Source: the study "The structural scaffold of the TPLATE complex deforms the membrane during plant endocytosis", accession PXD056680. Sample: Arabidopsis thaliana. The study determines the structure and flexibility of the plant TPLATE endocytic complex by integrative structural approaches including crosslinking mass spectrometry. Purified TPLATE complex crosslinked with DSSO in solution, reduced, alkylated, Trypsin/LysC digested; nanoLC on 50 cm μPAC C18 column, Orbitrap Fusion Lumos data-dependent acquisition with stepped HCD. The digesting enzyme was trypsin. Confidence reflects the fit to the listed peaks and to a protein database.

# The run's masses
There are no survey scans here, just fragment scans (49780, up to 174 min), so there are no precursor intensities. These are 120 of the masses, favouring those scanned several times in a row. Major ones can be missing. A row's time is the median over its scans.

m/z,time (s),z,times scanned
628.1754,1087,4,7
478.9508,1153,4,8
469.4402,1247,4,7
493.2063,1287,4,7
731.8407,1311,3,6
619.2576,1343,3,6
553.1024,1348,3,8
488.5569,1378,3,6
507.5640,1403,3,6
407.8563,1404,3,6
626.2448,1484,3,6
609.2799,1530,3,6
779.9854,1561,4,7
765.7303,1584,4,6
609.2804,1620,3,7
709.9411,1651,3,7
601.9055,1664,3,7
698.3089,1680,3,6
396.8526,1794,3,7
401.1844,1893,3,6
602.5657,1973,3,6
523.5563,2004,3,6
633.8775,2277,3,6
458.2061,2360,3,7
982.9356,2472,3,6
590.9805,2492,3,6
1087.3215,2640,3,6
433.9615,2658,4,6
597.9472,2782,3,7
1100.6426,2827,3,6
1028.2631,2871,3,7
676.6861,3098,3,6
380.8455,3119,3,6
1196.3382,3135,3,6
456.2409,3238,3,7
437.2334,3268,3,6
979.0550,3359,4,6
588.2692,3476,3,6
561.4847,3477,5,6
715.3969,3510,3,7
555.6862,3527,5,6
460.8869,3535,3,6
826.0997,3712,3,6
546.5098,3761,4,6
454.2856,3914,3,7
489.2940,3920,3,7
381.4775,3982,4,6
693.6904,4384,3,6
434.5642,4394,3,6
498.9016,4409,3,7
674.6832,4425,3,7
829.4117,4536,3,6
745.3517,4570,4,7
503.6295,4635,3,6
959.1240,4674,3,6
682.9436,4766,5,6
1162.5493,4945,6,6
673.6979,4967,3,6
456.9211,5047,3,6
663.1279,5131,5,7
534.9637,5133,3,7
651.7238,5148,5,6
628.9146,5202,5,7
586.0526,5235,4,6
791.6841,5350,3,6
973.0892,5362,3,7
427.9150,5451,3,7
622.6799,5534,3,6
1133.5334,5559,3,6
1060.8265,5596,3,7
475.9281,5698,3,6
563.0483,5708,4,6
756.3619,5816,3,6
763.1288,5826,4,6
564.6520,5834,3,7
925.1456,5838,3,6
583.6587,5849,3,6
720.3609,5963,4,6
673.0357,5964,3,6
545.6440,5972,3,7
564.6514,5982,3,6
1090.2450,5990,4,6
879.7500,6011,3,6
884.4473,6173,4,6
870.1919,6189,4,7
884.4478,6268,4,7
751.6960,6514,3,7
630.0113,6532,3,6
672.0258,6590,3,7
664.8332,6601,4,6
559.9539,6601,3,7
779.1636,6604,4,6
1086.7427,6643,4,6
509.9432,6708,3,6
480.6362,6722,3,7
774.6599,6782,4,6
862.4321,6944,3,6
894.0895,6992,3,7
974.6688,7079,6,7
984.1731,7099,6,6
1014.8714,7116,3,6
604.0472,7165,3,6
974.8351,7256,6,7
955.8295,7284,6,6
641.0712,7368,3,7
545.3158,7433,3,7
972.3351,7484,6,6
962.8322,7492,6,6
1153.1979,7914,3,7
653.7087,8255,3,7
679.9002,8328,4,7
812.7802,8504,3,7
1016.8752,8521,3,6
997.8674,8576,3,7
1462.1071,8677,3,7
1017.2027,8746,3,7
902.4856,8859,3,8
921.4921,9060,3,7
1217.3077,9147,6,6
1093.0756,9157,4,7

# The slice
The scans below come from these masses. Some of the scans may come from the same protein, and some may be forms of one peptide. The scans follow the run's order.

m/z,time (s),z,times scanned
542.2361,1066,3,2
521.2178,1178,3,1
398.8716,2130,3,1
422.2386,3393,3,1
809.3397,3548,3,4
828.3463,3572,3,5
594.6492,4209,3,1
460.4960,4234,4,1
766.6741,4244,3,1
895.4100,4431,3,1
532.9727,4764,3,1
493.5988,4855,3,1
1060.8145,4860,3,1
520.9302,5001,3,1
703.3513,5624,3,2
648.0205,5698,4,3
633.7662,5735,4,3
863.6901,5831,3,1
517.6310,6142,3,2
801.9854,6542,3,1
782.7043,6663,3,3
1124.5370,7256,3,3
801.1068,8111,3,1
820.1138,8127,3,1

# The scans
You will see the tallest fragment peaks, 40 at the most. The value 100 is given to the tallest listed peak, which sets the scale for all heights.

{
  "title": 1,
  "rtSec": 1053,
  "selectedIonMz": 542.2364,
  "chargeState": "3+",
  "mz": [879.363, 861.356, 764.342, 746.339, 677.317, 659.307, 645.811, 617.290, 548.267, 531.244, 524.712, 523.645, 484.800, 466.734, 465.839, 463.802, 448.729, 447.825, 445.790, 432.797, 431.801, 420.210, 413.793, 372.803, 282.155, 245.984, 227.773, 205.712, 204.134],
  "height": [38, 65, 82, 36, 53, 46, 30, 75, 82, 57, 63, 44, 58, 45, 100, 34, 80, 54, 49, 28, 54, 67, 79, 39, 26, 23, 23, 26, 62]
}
Explained peaks:
204.134 → y2
420.210 → y4
531.244 → y5-NH3
548.267 → y5
617.290 → b6
659.307 → y6-H2O
677.317 → y6
746.339 → b7
764.342 → y7
861.356 → b8
879.363 → y8
Top candidate: KQSSGEEDSEQSEGK 0.99
Source protein: Calcium-binding EF hand family protein (AN1_LOCUS2300, A0A654ECX6)

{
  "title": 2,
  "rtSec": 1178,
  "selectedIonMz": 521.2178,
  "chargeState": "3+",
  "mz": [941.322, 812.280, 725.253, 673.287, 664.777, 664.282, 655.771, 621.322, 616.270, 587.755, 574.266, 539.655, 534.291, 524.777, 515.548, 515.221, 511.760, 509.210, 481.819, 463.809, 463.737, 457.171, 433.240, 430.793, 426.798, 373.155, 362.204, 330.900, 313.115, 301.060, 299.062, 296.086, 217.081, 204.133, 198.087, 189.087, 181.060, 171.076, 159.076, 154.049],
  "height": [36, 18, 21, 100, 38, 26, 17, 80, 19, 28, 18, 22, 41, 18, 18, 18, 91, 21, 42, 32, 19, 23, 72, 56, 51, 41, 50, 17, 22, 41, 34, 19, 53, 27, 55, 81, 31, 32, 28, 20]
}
Explained peaks:
159.076 → int(AS)
189.087 → a2
204.133 → y2
217.081 → b2
313.115 → b3-H2O
362.204 → y4
433.240 → y5
515.221 → prec-H2O+++
515.548 → prec-NH3+++
534.291 → y6
587.755 → y12++
616.270 → y13++
621.322 → y7
664.282 → y14-H2O++
664.777 → y14-NH3++
673.287 → y14++
812.280 → b8
941.322 → b9
Top candidate: SENGHDDGESTASAGK 0.99
Source protein: Calcium-binding EF hand family protein (AN1_LOCUS2300, A0A654ECX6)

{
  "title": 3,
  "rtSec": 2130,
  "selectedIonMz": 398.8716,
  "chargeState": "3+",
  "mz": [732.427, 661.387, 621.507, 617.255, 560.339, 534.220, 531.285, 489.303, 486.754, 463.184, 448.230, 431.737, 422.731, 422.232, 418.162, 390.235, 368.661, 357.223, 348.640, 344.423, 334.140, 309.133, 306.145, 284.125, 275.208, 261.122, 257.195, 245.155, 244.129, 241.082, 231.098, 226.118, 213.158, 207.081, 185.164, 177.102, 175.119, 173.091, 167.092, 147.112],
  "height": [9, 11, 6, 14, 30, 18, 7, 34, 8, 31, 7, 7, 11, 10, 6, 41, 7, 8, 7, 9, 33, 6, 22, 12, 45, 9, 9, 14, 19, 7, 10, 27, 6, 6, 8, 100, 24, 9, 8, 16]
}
Explained peaks:
147.112 → y1
173.091 → int(AT)
177.102 → a1
244.129 → int(DK)
245.155 → y4++
275.208 → y2
306.145 → a2
334.140 → b2
390.235 → y3
422.232 → y8-H2O++
463.184 → b3
486.754 → y9-H2O++
489.303 → y4
534.220 → b4
560.339 → y5
617.255 → b5-H2O
661.387 → y6
732.427 → y7
Top candidate: (+57.02)-FEEATAVDKK 0.70
Source protein: Calcium-binding EF hand family protein (AN1_LOCUS2300, A0A654ECX6), if the peptide is right

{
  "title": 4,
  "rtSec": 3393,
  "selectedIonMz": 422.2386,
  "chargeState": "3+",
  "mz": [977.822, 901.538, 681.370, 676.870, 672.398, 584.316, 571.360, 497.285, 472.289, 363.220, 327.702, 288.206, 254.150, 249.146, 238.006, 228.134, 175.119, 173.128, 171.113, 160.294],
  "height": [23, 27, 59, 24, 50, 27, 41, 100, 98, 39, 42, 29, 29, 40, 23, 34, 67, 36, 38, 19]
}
Explained peaks:
175.119 → y1
228.134 → b2
249.146 → y4++
497.285 → y4
584.316 → y5
681.370 → y6
Top candidate: INLAATPSPQPR 0.90
Source protein: Calcium-binding EF hand family protein (AN1_LOCUS2300, A0A654ECX6)

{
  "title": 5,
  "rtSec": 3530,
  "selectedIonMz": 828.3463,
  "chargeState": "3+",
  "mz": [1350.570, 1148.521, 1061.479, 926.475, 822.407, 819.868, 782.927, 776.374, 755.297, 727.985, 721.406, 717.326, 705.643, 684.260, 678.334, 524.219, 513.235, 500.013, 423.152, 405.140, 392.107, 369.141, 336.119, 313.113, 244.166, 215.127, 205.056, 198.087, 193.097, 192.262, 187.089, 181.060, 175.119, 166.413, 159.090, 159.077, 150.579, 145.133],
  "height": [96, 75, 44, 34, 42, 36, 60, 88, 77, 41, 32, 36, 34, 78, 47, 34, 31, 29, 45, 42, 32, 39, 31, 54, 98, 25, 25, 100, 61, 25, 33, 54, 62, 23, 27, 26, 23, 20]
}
Explained peaks:
193.097 → a1
244.166 → y2
336.119 → b2
405.140 → b3-H2O
423.152 → b3
684.260 → b5
755.297 → b6
1061.479 → y10
1148.521 → y11
1350.570 → y13
Top candidate: (+57.02)-YDSFNAQSYDSSSNNNASETPK 0.40
Source protein: Calcium-binding EF hand family protein (AN1_LOCUS2300, A0A654ECX6), if the peptide is right

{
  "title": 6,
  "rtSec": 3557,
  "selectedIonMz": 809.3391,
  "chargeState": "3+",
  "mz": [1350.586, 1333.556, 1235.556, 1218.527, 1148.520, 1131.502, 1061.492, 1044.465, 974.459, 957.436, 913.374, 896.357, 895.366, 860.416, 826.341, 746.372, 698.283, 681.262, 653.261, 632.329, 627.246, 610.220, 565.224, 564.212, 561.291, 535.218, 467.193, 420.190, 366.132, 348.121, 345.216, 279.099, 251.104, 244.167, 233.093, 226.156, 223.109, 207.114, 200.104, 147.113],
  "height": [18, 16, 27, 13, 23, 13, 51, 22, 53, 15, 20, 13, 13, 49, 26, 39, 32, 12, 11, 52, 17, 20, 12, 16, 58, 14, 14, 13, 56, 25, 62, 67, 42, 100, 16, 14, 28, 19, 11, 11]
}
Explained peaks:
147.113 → y1
200.104 → int(AQ)
226.156 → y2-H2O
244.167 → y2
251.104 → a2
279.099 → b2
345.216 → y3
348.121 → b3-H2O
366.132 → b3
420.190 → int(SFNA)
561.291 → y5
610.220 → b5-NH3
627.246 → b5
632.329 → y6
681.262 → b6-NH3
698.283 → b6
746.372 → y7
826.341 → b7
860.416 → y8
895.366 → b8-H2O
913.374 → b8
957.436 → y9-NH3
974.459 → y9
1044.465 → y10-NH3
1061.492 → y10
1131.502 → y11-NH3
1148.520 → y11
1218.527 → y12-NH3
1235.556 → y12
1333.556 → y13-NH3
1350.586 → y13
Top candidate: YDSFNAQSYDSSSNNNASETPK 0.99
Source protein: Calcium-binding EF hand family protein (AN1_LOCUS2300, A0A654ECX6)

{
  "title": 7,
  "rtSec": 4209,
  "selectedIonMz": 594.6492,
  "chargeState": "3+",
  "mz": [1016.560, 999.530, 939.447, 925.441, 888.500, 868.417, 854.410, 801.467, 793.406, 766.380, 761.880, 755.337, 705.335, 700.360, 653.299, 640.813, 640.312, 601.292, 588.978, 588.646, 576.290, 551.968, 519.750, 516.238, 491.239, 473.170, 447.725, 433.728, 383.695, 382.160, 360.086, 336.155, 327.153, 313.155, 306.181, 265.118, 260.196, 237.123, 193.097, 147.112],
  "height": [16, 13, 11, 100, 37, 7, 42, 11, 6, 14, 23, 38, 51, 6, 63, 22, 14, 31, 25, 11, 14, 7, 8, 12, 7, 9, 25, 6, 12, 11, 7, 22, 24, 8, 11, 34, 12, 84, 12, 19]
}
Explained peaks:
147.112 → y1
260.196 → y2
327.153 → b5++
383.695 → b6++
447.725 → b7++
491.239 → b8++
516.238 → b4
519.750 → b9++
576.290 → b10++
588.646 → prec-H2O+++
588.978 → prec-NH3+++
640.813 → b11++
653.299 → b5
705.335 → b12++
761.880 → b13++
766.380 → b6
801.467 → y7
888.500 → y8
999.530 → y9-NH3
1016.560 → y9
Top candidate: ERTEHIQSGLEELIK 0.98
Source protein: Calcium-binding EF hand family protein (AN1_LOCUS2300, A0A654ECX6)

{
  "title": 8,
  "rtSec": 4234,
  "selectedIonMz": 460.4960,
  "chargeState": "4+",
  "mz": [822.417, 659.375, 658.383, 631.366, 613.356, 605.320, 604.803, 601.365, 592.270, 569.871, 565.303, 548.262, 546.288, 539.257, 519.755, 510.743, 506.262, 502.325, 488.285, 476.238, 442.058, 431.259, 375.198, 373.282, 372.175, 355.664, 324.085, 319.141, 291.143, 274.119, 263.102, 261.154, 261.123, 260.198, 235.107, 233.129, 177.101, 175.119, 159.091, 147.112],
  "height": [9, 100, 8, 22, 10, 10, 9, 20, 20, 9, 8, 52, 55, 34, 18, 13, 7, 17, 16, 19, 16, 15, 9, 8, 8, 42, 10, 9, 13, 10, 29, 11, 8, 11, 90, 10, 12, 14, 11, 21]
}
Explained peaks:
147.112 → y1
260.198 → y2
355.664 → b5++
372.175 → int(LEE)
373.282 → y3
476.238 → b7++
502.325 → y4
510.743 → b8-H2O++
519.755 → b8++
539.257 → b9-H2O++
548.262 → b9++
604.803 → b10++
613.356 → y5-H2O
631.366 → y5
Top candidate: ERTEH(+57.02)IQSGLEELIK 0.40 or E(+57.02)RTEHIQSGLEELIK 0.10 or ERTE(+57.02)HIQSGLEELIK 0.10 or (+57.02)-ERTEHIQSGLEELIK 0.05
The peaks do not settle the modification site.
Source protein: Calcium-binding EF hand family protein (AN1_LOCUS2300, A0A654ECX6), if the peptide is right

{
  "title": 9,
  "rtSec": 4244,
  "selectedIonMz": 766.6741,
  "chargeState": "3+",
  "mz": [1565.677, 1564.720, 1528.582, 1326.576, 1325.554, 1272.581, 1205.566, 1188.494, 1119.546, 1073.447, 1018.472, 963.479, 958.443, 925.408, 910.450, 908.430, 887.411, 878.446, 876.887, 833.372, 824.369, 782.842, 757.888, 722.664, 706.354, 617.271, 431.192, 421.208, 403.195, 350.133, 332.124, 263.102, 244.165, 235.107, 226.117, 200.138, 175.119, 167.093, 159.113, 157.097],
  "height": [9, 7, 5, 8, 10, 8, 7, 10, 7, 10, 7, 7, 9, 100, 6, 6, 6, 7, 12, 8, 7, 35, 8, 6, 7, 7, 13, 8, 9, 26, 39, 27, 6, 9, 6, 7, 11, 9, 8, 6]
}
Explained peaks:
175.119 → y1
235.107 → a2
263.102 → b2
332.124 → b3-H2O
350.133 → b3
431.192 → b4-H2O
782.842 → y14++
824.369 → y15-H2O++
833.372 → y15++
876.887 → y16++
925.408 → y17++
958.443 → y8
1018.472 → y19++
1073.447 → y9
1188.494 → y10
1325.554 → y11
Top candidate: FDSVPSTPAAHDDFSNNSFSR 0.99
Source protein: Calcium-binding EF hand family protein (AN1_LOCUS2300, A0A654ECX6)

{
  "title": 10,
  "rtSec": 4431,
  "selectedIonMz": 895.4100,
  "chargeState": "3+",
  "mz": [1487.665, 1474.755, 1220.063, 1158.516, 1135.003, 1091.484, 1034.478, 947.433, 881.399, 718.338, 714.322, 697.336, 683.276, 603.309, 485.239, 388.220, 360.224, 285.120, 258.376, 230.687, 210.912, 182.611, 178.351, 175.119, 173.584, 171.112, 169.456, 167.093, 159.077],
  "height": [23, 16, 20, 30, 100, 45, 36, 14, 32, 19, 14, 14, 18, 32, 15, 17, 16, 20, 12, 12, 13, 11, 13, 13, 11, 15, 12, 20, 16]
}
Explained peaks:
159.077 → b2
171.112 → int(GL)
285.120 → b4-H2O
360.224 → y3
485.239 → b6-H2O
603.309 → y6
718.338 → y7
881.399 → y8
1091.484 → y21++
1135.003 → y22++
1158.516 → y11
1220.063 → y24++
1487.665 → y14
Top candidate: ASSGLSDGSAAH(+57.02)VDLTGGYYDAGDNVK 0.35
Source protein: Endoglucanase (C24_LOCUS6067, A0A5S9WTR0), if the peptide is right

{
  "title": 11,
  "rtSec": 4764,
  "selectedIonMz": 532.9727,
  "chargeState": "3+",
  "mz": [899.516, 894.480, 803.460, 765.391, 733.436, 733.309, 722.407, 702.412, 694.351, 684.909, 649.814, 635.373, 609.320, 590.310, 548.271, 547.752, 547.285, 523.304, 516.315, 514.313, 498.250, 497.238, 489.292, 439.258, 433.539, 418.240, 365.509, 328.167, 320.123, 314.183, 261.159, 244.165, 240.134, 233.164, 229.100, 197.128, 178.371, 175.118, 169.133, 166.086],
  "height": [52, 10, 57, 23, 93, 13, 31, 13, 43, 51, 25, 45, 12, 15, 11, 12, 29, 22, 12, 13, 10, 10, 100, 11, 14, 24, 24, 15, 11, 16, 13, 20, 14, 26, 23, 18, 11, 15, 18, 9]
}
Explained peaks:
229.100 → b2
328.167 → b3
489.292 → y13+++
514.313 → y9++
590.310 → y5
635.373 → y11++
684.909 → y12++
733.436 → y13++
899.516 → y8
Top candidate: MPVLEKPLVDQLSK 0.90
Source protein: Calcium-binding EF hand family protein (AN1_LOCUS2300, A0A654ECX6)

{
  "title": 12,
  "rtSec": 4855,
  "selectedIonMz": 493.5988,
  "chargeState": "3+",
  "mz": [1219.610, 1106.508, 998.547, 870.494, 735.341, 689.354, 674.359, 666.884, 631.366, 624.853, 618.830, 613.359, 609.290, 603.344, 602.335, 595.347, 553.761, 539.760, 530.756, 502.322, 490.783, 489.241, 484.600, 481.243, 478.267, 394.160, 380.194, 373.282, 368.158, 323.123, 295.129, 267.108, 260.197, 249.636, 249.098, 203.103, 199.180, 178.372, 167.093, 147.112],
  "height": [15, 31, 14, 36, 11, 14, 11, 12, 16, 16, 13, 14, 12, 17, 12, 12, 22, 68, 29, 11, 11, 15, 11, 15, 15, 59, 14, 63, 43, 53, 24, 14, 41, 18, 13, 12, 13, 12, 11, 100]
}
Against scan 7, this peptide measures about 303.15 Da lighter. The peaks in common include that scan's y1 and y2. Shifted by that mass, divided by the ion's charge: scan 7's b11++ to 489.241 (b9++ here), b12++ to 553.761 (b10++ here).
Explained peaks:
147.112 → y1
203.103 → a2
249.098 → int(EH-H2O)
260.197 → y2
267.108 → int(EH)
368.158 → b3
373.282 → y3
380.194 → int(EHI)
481.243 → b4
489.241 → b9++
490.783 → y9-H2O++
502.322 → y4
553.761 → b10++
609.290 → b5
613.359 → y5-H2O
624.853 → y11++
631.366 → y5
735.341 → b7
870.494 → y8
998.547 → y9
1106.508 → b10
1219.610 → b11
Top candidate: TEHIQS(-18.01)GLEELIK 0.55 or TEHIQSGLE(-18.01)ELIK 0.30
The peaks do not settle the modification site.
Source protein: Calcium-binding EF hand family protein (AN1_LOCUS2300, A0A654ECX6)

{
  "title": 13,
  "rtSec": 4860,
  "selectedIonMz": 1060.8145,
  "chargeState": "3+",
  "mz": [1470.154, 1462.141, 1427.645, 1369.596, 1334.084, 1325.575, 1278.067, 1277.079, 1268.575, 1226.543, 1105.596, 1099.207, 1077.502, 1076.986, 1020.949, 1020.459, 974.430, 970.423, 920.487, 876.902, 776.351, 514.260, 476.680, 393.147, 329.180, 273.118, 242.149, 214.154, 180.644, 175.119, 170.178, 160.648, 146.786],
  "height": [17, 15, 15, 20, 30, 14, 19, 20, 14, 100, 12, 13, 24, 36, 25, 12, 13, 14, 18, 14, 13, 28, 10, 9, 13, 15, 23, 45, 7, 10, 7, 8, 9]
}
Explained peaks:
175.119 → y1
214.154 → a2
242.149 → b2
273.118 → int(ASN)
329.180 → b3
514.260 → b5
920.487 → y9
1076.986 → y20++
1226.543 → y23++
1277.079 → y24++
1325.575 → y25-NH3++
1334.084 → y25++
1369.596 → y26++
1470.154 → y28++
Top candidate: (+57.02)-LASNANTPSDITGESDDDREDIFAAANSAR 0.40
Source protein: Uncharacterized protein (Q9FMQ6), if the peptide is right

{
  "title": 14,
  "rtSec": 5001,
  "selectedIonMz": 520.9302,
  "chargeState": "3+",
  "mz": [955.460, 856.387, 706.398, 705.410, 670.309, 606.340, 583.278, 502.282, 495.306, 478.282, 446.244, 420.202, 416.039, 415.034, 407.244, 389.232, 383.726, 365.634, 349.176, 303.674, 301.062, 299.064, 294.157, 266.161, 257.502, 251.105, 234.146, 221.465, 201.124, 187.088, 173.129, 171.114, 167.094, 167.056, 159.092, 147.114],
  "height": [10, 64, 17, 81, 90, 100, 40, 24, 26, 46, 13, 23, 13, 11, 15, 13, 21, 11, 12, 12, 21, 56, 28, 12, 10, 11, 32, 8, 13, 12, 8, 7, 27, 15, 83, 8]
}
Explained peaks:
147.114 → y1
159.092 → imm. W
167.094 → a1
234.146 → y2
251.105 → int(SY)
266.161 → a2
294.157 → b2
303.674 → b5++
349.176 → y3
389.232 → b3-H2O
407.244 → b3
446.244 → b7++
478.282 → b4
583.278 → y5
606.340 → b5
670.309 → y6
705.410 → b6
856.387 → y7
955.460 → y8
Top candidate: (+57.02)-HVLAQVWSYADSK 0.45 or H(+57.02)VLAQVWSYADSK 0.30
The peaks do not settle the modification site.
Source protein: Calcium-binding EF hand family protein (AN1_LOCUS2300, A0A654ECX6), if the peptide is right

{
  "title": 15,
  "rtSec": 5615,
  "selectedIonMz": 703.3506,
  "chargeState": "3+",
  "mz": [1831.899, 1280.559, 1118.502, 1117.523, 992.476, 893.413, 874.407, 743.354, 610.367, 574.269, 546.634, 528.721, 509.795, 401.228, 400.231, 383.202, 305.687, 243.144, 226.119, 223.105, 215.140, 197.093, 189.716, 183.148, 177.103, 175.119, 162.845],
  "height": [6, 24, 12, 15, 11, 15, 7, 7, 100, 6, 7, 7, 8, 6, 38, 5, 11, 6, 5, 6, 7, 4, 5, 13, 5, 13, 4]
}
Explained peaks:
175.119 → y1
226.119 → int(PQ)
305.687 → y5++
383.202 → y3-NH3
400.231 → y3
610.367 → y5
893.413 → b7
992.476 → b8
Top candidate: (+57.02)-IYELMDAVDDYIPIPQR 0.30 or IYE(+57.02)LMDAVDDYIPIPQR 0.05
The peaks do not settle the modification site.
Source protein: Elongation factor Tu, chloroplastic (TUFA, P17745), if the peptide is right

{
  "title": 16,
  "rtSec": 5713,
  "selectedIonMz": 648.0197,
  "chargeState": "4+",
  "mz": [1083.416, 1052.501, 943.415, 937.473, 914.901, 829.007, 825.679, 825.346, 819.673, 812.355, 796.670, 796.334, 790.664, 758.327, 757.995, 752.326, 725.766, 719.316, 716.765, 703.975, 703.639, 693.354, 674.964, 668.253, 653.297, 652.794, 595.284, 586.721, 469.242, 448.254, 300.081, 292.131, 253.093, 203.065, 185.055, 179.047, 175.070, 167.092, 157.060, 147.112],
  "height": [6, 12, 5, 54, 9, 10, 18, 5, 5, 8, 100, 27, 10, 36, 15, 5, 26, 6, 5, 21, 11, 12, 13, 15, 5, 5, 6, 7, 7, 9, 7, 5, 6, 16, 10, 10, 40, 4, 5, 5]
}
Explained peaks:
147.112 → y1
175.070 → a2
185.055 → b2-H2O
203.065 → b2
253.093 → int(DH)
300.081 → b3-H2O
448.254 → y4
469.242 → y9++
595.284 → y11++
652.794 → y12++
653.297 → y12++ isotope
693.354 → y7
703.639 → y19+++
703.975 → y19+++ isotope
757.995 → y20+++
758.327 → y20+++ isotope
796.334 → y21+++
812.355 → y15++
825.346 → y22+++
937.473 → y9
1052.501 → y10
Top candidate: DSDYSH(+57.02)GFGFDDHDPFGSTGPFK 0.60 or DSDYSHGFGFD(+57.02)DHDPFGSTGPFK 0.05
The peaks do not settle the modification site.
Source protein: Calcium-binding EF hand family protein (AN1_LOCUS2300, A0A654ECX6), if the peptide is right

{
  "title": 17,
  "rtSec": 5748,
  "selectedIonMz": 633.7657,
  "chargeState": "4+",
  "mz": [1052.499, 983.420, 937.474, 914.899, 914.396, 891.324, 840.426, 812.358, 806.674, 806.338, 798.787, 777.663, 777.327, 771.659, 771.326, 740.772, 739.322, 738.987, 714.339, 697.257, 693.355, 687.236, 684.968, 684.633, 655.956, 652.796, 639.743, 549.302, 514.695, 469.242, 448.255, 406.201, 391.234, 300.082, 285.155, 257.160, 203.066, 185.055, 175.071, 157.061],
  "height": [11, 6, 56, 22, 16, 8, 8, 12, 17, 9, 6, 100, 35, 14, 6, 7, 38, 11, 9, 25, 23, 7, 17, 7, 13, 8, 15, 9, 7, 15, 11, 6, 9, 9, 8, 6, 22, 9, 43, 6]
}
Explained peaks:
175.071 → a2
185.055 → b2-H2O
203.066 → b2
300.082 → b3-H2O
391.234 → y3
448.255 → y4
469.242 → y9++
549.302 → y5
652.796 → y12++
684.633 → y19+++
684.968 → y19+++ isotope
687.236 → b6-H2O
693.355 → y7
738.987 → y20+++
740.772 → b13++
777.327 → y21+++
806.338 → y22+++
806.674 → y22+++ isotope
812.358 → y15++
840.426 → y8
891.324 → b8-H2O
914.396 → y17++
914.899 → y17++ isotope
937.474 → y9
1052.499 → y10
Top candidate: DSDYSHGFGFDDHDPFGSTGPFK 0.99
Source protein: Calcium-binding EF hand family protein (AN1_LOCUS2300, A0A654ECX6)

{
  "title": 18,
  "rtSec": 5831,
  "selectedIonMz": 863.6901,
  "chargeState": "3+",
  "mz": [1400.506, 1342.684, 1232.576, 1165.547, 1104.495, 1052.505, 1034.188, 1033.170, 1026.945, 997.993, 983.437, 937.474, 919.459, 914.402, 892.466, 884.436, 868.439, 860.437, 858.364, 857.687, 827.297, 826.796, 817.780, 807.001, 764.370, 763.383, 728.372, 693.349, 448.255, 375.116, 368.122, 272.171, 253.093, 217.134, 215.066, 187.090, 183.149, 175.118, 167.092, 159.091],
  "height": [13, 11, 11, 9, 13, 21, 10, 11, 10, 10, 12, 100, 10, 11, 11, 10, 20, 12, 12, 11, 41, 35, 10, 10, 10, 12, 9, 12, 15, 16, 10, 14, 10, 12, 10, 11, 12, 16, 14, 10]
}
Explained peaks:
253.093 → int(DH)
368.122 → int(DDH)
375.116 → b3
448.255 → y4
693.349 → y7
817.780 → b14-H2O++
826.796 → b14++
827.297 → b14++ isotope
857.687 → prec-H2O+++
914.402 → y17++
919.459 → y9-H2O
937.474 → y9
1052.505 → y10
1400.506 → b12
Top candidate: (+57.02)-DSDYSHGFGFDDHDPFGSTGPFK 0.20 or DSD(+57.02)YSHGFGFDDHDPFGSTGPFK 0.10 or D(+57.02)SDYSHGFGFDDHDPFGSTGPFK 0.05
The peaks do not settle the modification site.
Source protein: Calcium-binding EF hand family protein (AN1_LOCUS2300, A0A654ECX6), if the peptide is right

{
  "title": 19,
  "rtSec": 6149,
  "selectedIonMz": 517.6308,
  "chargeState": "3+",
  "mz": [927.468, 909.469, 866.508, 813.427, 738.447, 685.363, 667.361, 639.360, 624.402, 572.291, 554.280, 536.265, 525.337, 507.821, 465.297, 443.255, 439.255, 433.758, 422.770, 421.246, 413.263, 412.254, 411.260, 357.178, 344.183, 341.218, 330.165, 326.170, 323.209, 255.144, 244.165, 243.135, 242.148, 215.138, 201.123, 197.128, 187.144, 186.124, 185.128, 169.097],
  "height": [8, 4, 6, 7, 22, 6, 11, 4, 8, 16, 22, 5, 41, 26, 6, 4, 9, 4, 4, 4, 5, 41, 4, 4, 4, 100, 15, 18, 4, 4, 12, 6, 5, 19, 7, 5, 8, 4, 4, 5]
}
Explained peaks:
169.097 → int(AP)
185.128 → int(IA)
215.138 → a2
242.148 → int(IQ)
243.135 → b2
244.165 → y2
323.209 → y3-H2O
326.170 → b3-H2O
330.165 → int(TLD)
341.218 → y3
344.183 → b3
357.178 → int(DIQ)
412.254 → y4
433.758 → y8++
439.255 → b4-H2O
525.337 → y5
554.280 → b5-H2O
572.291 → b5
624.402 → y6
667.361 → b6-H2O
685.363 → b6
738.447 → y7
813.427 → b7
866.508 → y8
909.469 → b8-H2O
927.468 → b8
Top candidate: ELTLDIQNVIAPPK 0.99
Source protein: Calcium-binding EF hand family protein (AN1_LOCUS2300, A0A654ECX6)

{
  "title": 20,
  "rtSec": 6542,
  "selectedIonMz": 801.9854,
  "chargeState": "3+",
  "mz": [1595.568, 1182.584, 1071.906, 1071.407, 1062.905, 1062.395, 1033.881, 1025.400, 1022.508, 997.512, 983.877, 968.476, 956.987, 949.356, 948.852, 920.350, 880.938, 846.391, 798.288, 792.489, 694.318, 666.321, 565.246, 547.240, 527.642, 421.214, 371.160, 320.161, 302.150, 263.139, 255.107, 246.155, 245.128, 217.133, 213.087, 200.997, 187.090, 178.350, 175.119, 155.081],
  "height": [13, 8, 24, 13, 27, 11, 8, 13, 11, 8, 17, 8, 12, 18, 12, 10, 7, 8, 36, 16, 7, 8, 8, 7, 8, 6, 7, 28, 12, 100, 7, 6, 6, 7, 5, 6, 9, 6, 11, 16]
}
Explained peaks:
155.081 → int(GP)
213.087 → int(DP)
245.128 → y2-H2O
263.139 → y2
302.150 → y3-H2O
320.161 → y3
421.214 → y4
694.318 → y7-H2O
798.288 → b14++
920.350 → b16++
948.852 → b17++
949.356 → b17++ isotope
1033.881 → b19-H2O++
1062.395 → b20-H2O++
1062.905 → b20-H2O++ isotope
1071.407 → b20++
1071.906 → b20++ isotope
1595.568 → b14
Top candidate: DSDYSHGFGFDDHDPFGSTGPF 0.90
Source protein: Calcium-binding EF hand family protein (AN1_LOCUS2300, A0A654ECX6)

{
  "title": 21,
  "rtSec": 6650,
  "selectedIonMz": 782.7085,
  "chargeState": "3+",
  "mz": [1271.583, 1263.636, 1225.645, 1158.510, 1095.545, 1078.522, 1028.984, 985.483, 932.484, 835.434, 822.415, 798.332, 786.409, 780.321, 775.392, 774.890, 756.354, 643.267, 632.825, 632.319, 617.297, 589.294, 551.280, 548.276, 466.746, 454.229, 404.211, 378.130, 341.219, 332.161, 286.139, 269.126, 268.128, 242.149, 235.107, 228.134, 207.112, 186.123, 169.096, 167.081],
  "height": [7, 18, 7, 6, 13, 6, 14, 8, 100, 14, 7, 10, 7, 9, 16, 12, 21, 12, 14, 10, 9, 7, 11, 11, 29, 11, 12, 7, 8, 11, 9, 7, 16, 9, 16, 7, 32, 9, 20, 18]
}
Explained peaks:
169.096 → int(PA)
207.112 → a2
228.134 → int(NL)
235.107 → b2
268.128 → int(PST-H2O)
269.126 → int(PGN)
286.139 → int(PST)
332.161 → int(PAY)
378.130 → int(FDD)
404.211 → y3
454.229 → int(PSTPA)
466.746 → y8++
548.276 → y9++
551.280 → y4
632.319 → y11++
632.825 → y11++ isotope
774.890 → y14++
775.392 → y14++ isotope
780.321 → b7-H2O
798.332 → b7
835.434 → y7
932.484 → y8
1078.522 → y9-NH3
1095.545 → y9
1263.636 → y11
Top candidate: SFFDDSVPSTPAYPGNLFAE(+57.02)K 0.35
Source protein: Calcium-binding EF hand family protein (AN1_LOCUS2300, A0A654ECX6), if the peptide is right

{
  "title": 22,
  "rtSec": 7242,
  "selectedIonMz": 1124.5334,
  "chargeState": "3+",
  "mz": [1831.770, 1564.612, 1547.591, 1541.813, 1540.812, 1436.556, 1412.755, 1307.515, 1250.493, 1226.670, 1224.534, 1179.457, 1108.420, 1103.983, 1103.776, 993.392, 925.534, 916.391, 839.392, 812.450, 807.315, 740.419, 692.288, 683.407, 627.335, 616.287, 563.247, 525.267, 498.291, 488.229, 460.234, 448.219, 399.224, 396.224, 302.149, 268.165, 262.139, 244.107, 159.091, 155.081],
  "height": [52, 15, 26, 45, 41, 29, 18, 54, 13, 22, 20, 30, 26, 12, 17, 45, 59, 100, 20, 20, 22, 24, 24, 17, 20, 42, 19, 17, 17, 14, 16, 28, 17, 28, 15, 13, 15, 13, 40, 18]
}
Explained peaks:
155.081 → int(PG)
159.091 → imm. W
244.107 → int(GW)
262.139 → y2
268.165 → int(PGI)
302.149 → int(PFG)
396.224 → int(QPGI)
399.224 → int(PTSL)
448.219 → y3
488.229 → int(PFGW)
498.291 → int(PTSLV)
525.267 → int(PGIQE)
563.247 → y4
616.287 → int(PFGWQ)
627.335 → int(PTSLVE)
683.407 → b7
692.288 → y5
807.315 → y6
812.450 → b8
916.391 → y16++
925.534 → b9
993.392 → y7
1108.420 → y8
1179.457 → y9
1226.670 → b12
1250.493 → y10
1307.515 → y11
1412.755 → b13
1436.556 → y12
1540.812 → b14
1541.813 → b14 isotope
1547.591 → y13-NH3
1564.612 → y13
1831.770 → y16
Top candidate: GKPTSLVELPFGWQPGIQEGAADWDEDWDK 0.99
Source protein: Calcium-binding EF hand family protein (AN1_LOCUS2300, A0A654ECX6)

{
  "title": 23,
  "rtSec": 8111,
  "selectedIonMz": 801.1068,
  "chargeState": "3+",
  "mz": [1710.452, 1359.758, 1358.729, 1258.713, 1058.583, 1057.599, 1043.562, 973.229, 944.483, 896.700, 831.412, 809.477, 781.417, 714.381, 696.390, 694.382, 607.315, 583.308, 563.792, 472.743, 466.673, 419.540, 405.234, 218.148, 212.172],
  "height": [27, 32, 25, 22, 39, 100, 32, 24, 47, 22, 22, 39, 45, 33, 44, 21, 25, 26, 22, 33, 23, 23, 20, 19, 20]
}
Explained peaks:
218.148 → y2
405.234 → y7++
583.308 → y5
696.390 → y6
781.417 → b7
809.477 → y7
944.483 → b8
1043.562 → b9
1057.599 → y9
Top candidate: LPQSNLQYVTSITFLLTTYAK 0.90
Source protein: Endoglucanase (C24_LOCUS6067, A0A5S9WTR0) (or a close relative)

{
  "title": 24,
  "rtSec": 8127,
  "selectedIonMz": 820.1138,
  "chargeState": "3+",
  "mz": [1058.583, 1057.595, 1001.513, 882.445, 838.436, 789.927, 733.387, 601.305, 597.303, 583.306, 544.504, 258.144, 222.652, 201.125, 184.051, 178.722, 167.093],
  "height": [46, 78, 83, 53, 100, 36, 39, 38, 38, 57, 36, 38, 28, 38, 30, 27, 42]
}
Explained peaks:
201.125 → y2-NH3
583.306 → y5
597.303 → b5
838.436 → b7
1001.513 → b8
1057.595 → y9
Top candidate: (+57.02)-LPQSNLQYVTSITFLLTTYAK 0.40
Source protein: Endoglucanase (C24_LOCUS6067, A0A5S9WTR0) (or a close relative), if the peptide is right

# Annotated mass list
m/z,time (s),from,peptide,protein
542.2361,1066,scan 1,KQSSGEEDSEQSEGK,Calcium-binding EF hand family protein (A0A654ECX6)
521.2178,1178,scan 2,SENGHDDGESTASAGK,Calcium-binding EF hand family protein (A0A654ECX6)
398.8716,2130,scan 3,(+57.02)-FEEATAVDKK (uncertain),"Calcium-binding EF hand family protein (A0A654ECX6), if the peptide is right"
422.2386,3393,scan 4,INLAATPSPQPR,Calcium-binding EF hand family protein (A0A654ECX6)
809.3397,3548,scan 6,YDSFNAQSYDSSSNNNASETPK,Calcium-binding EF hand family protein (A0A654ECX6)
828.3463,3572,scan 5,(+57.02)-YDSFNAQSYDSSSNNNASETPK (only a guess),"Calcium-binding EF hand family protein (A0A654ECX6), if the peptide is right"
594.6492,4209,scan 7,ERTEHIQSGLEELIK,Calcium-binding EF hand family protein (A0A654ECX6)
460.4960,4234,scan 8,ERTEH(+57.02)IQSGLEELIK (only a guess),"Calcium-binding EF hand family protein (A0A654ECX6), if the peptide is right"
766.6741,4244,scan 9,FDSVPSTPAAHDDFSNNSFSR,Calcium-binding EF hand family protein (A0A654ECX6)
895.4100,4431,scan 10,ASSGLSDGSAAH(+57.02)VDLTGGYYDAGDNVK (only a guess),"Endoglucanase (A0A5S9WTR0), if the peptide is right"
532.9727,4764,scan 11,MPVLEKPLVDQLSK,Calcium-binding EF hand family protein (A0A654ECX6)
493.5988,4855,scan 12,TEHIQS(-18.01)GLEELIK (site uncertain),Calcium-binding EF hand family protein (A0A654ECX6)
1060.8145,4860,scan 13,(+57.02)-LASNANTPSDITGESDDDREDIFAAANSAR (only a guess),"Uncharacterized protein (Q9FMQ6), if the peptide is right"
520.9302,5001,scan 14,(+57.02)-HVLAQVWSYADSK (only a guess),"Calcium-binding EF hand family protein (A0A654ECX6), if the peptide is right"
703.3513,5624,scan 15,(+57.02)-IYELMDAVDDYIPIPQR (only a guess),"TUFA, if the peptide is right"
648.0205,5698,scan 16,DSDYSH(+57.02)GFGFDDHDPFGSTGPFK (uncertain),"Calcium-binding EF hand family protein (A0A654ECX6), if the peptide is right"
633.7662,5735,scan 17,DSDYSHGFGFDDHDPFGSTGPFK,Calcium-binding EF hand family protein (A0A654ECX6)
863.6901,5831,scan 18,(+57.02)-DSDYSHGFGFDDHDPFGSTGPFK (only a guess),"Calcium-binding EF hand family protein (A0A654ECX6), if the peptide is right"
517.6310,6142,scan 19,ELTLDIQNVIAPPK,Calcium-binding EF hand family protein (A0A654ECX6)
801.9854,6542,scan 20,DSDYSHGFGFDDHDPFGSTGPF,Calcium-binding EF hand family protein (A0A654ECX6)
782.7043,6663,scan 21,SFFDDSVPSTPAYPGNLFAE(+57.02)K (only a guess),"Calcium-binding EF hand family protein (A0A654ECX6), if the peptide is right"
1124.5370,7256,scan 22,GKPTSLVELPFGWQPGIQEGAADWDEDWDK,Calcium-binding EF hand family protein (A0A654ECX6)
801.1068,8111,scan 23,LPQSNLQYVTSITFLLTTYAK,Endoglucanase (A0A5S9WTR0) (or a close relative)
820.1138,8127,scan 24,(+57.02)-LPQSNLQYVTSITFLLTTYAK (only a guess),"Endoglucanase (A0A5S9WTR0) (or a close relative), if the peptide is right"

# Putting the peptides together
- Scans 1, 2, 4, 6, 7, 9, 11, 12, 17, 19, 20 and 22: 12 peptides of Calcium-binding EF hand family protein (AN1_LOCUS2300, A0A654ECX6). These scans cover residues 105-116, 575-588, 744-758, 771-800, 811-824, 856-870, 905-920, 1112-1132, 1173-1194 and 1208-1230 of its 1248 residues. Scans 3, 5, 8, 14, 16, 18 and 21 may belong here too.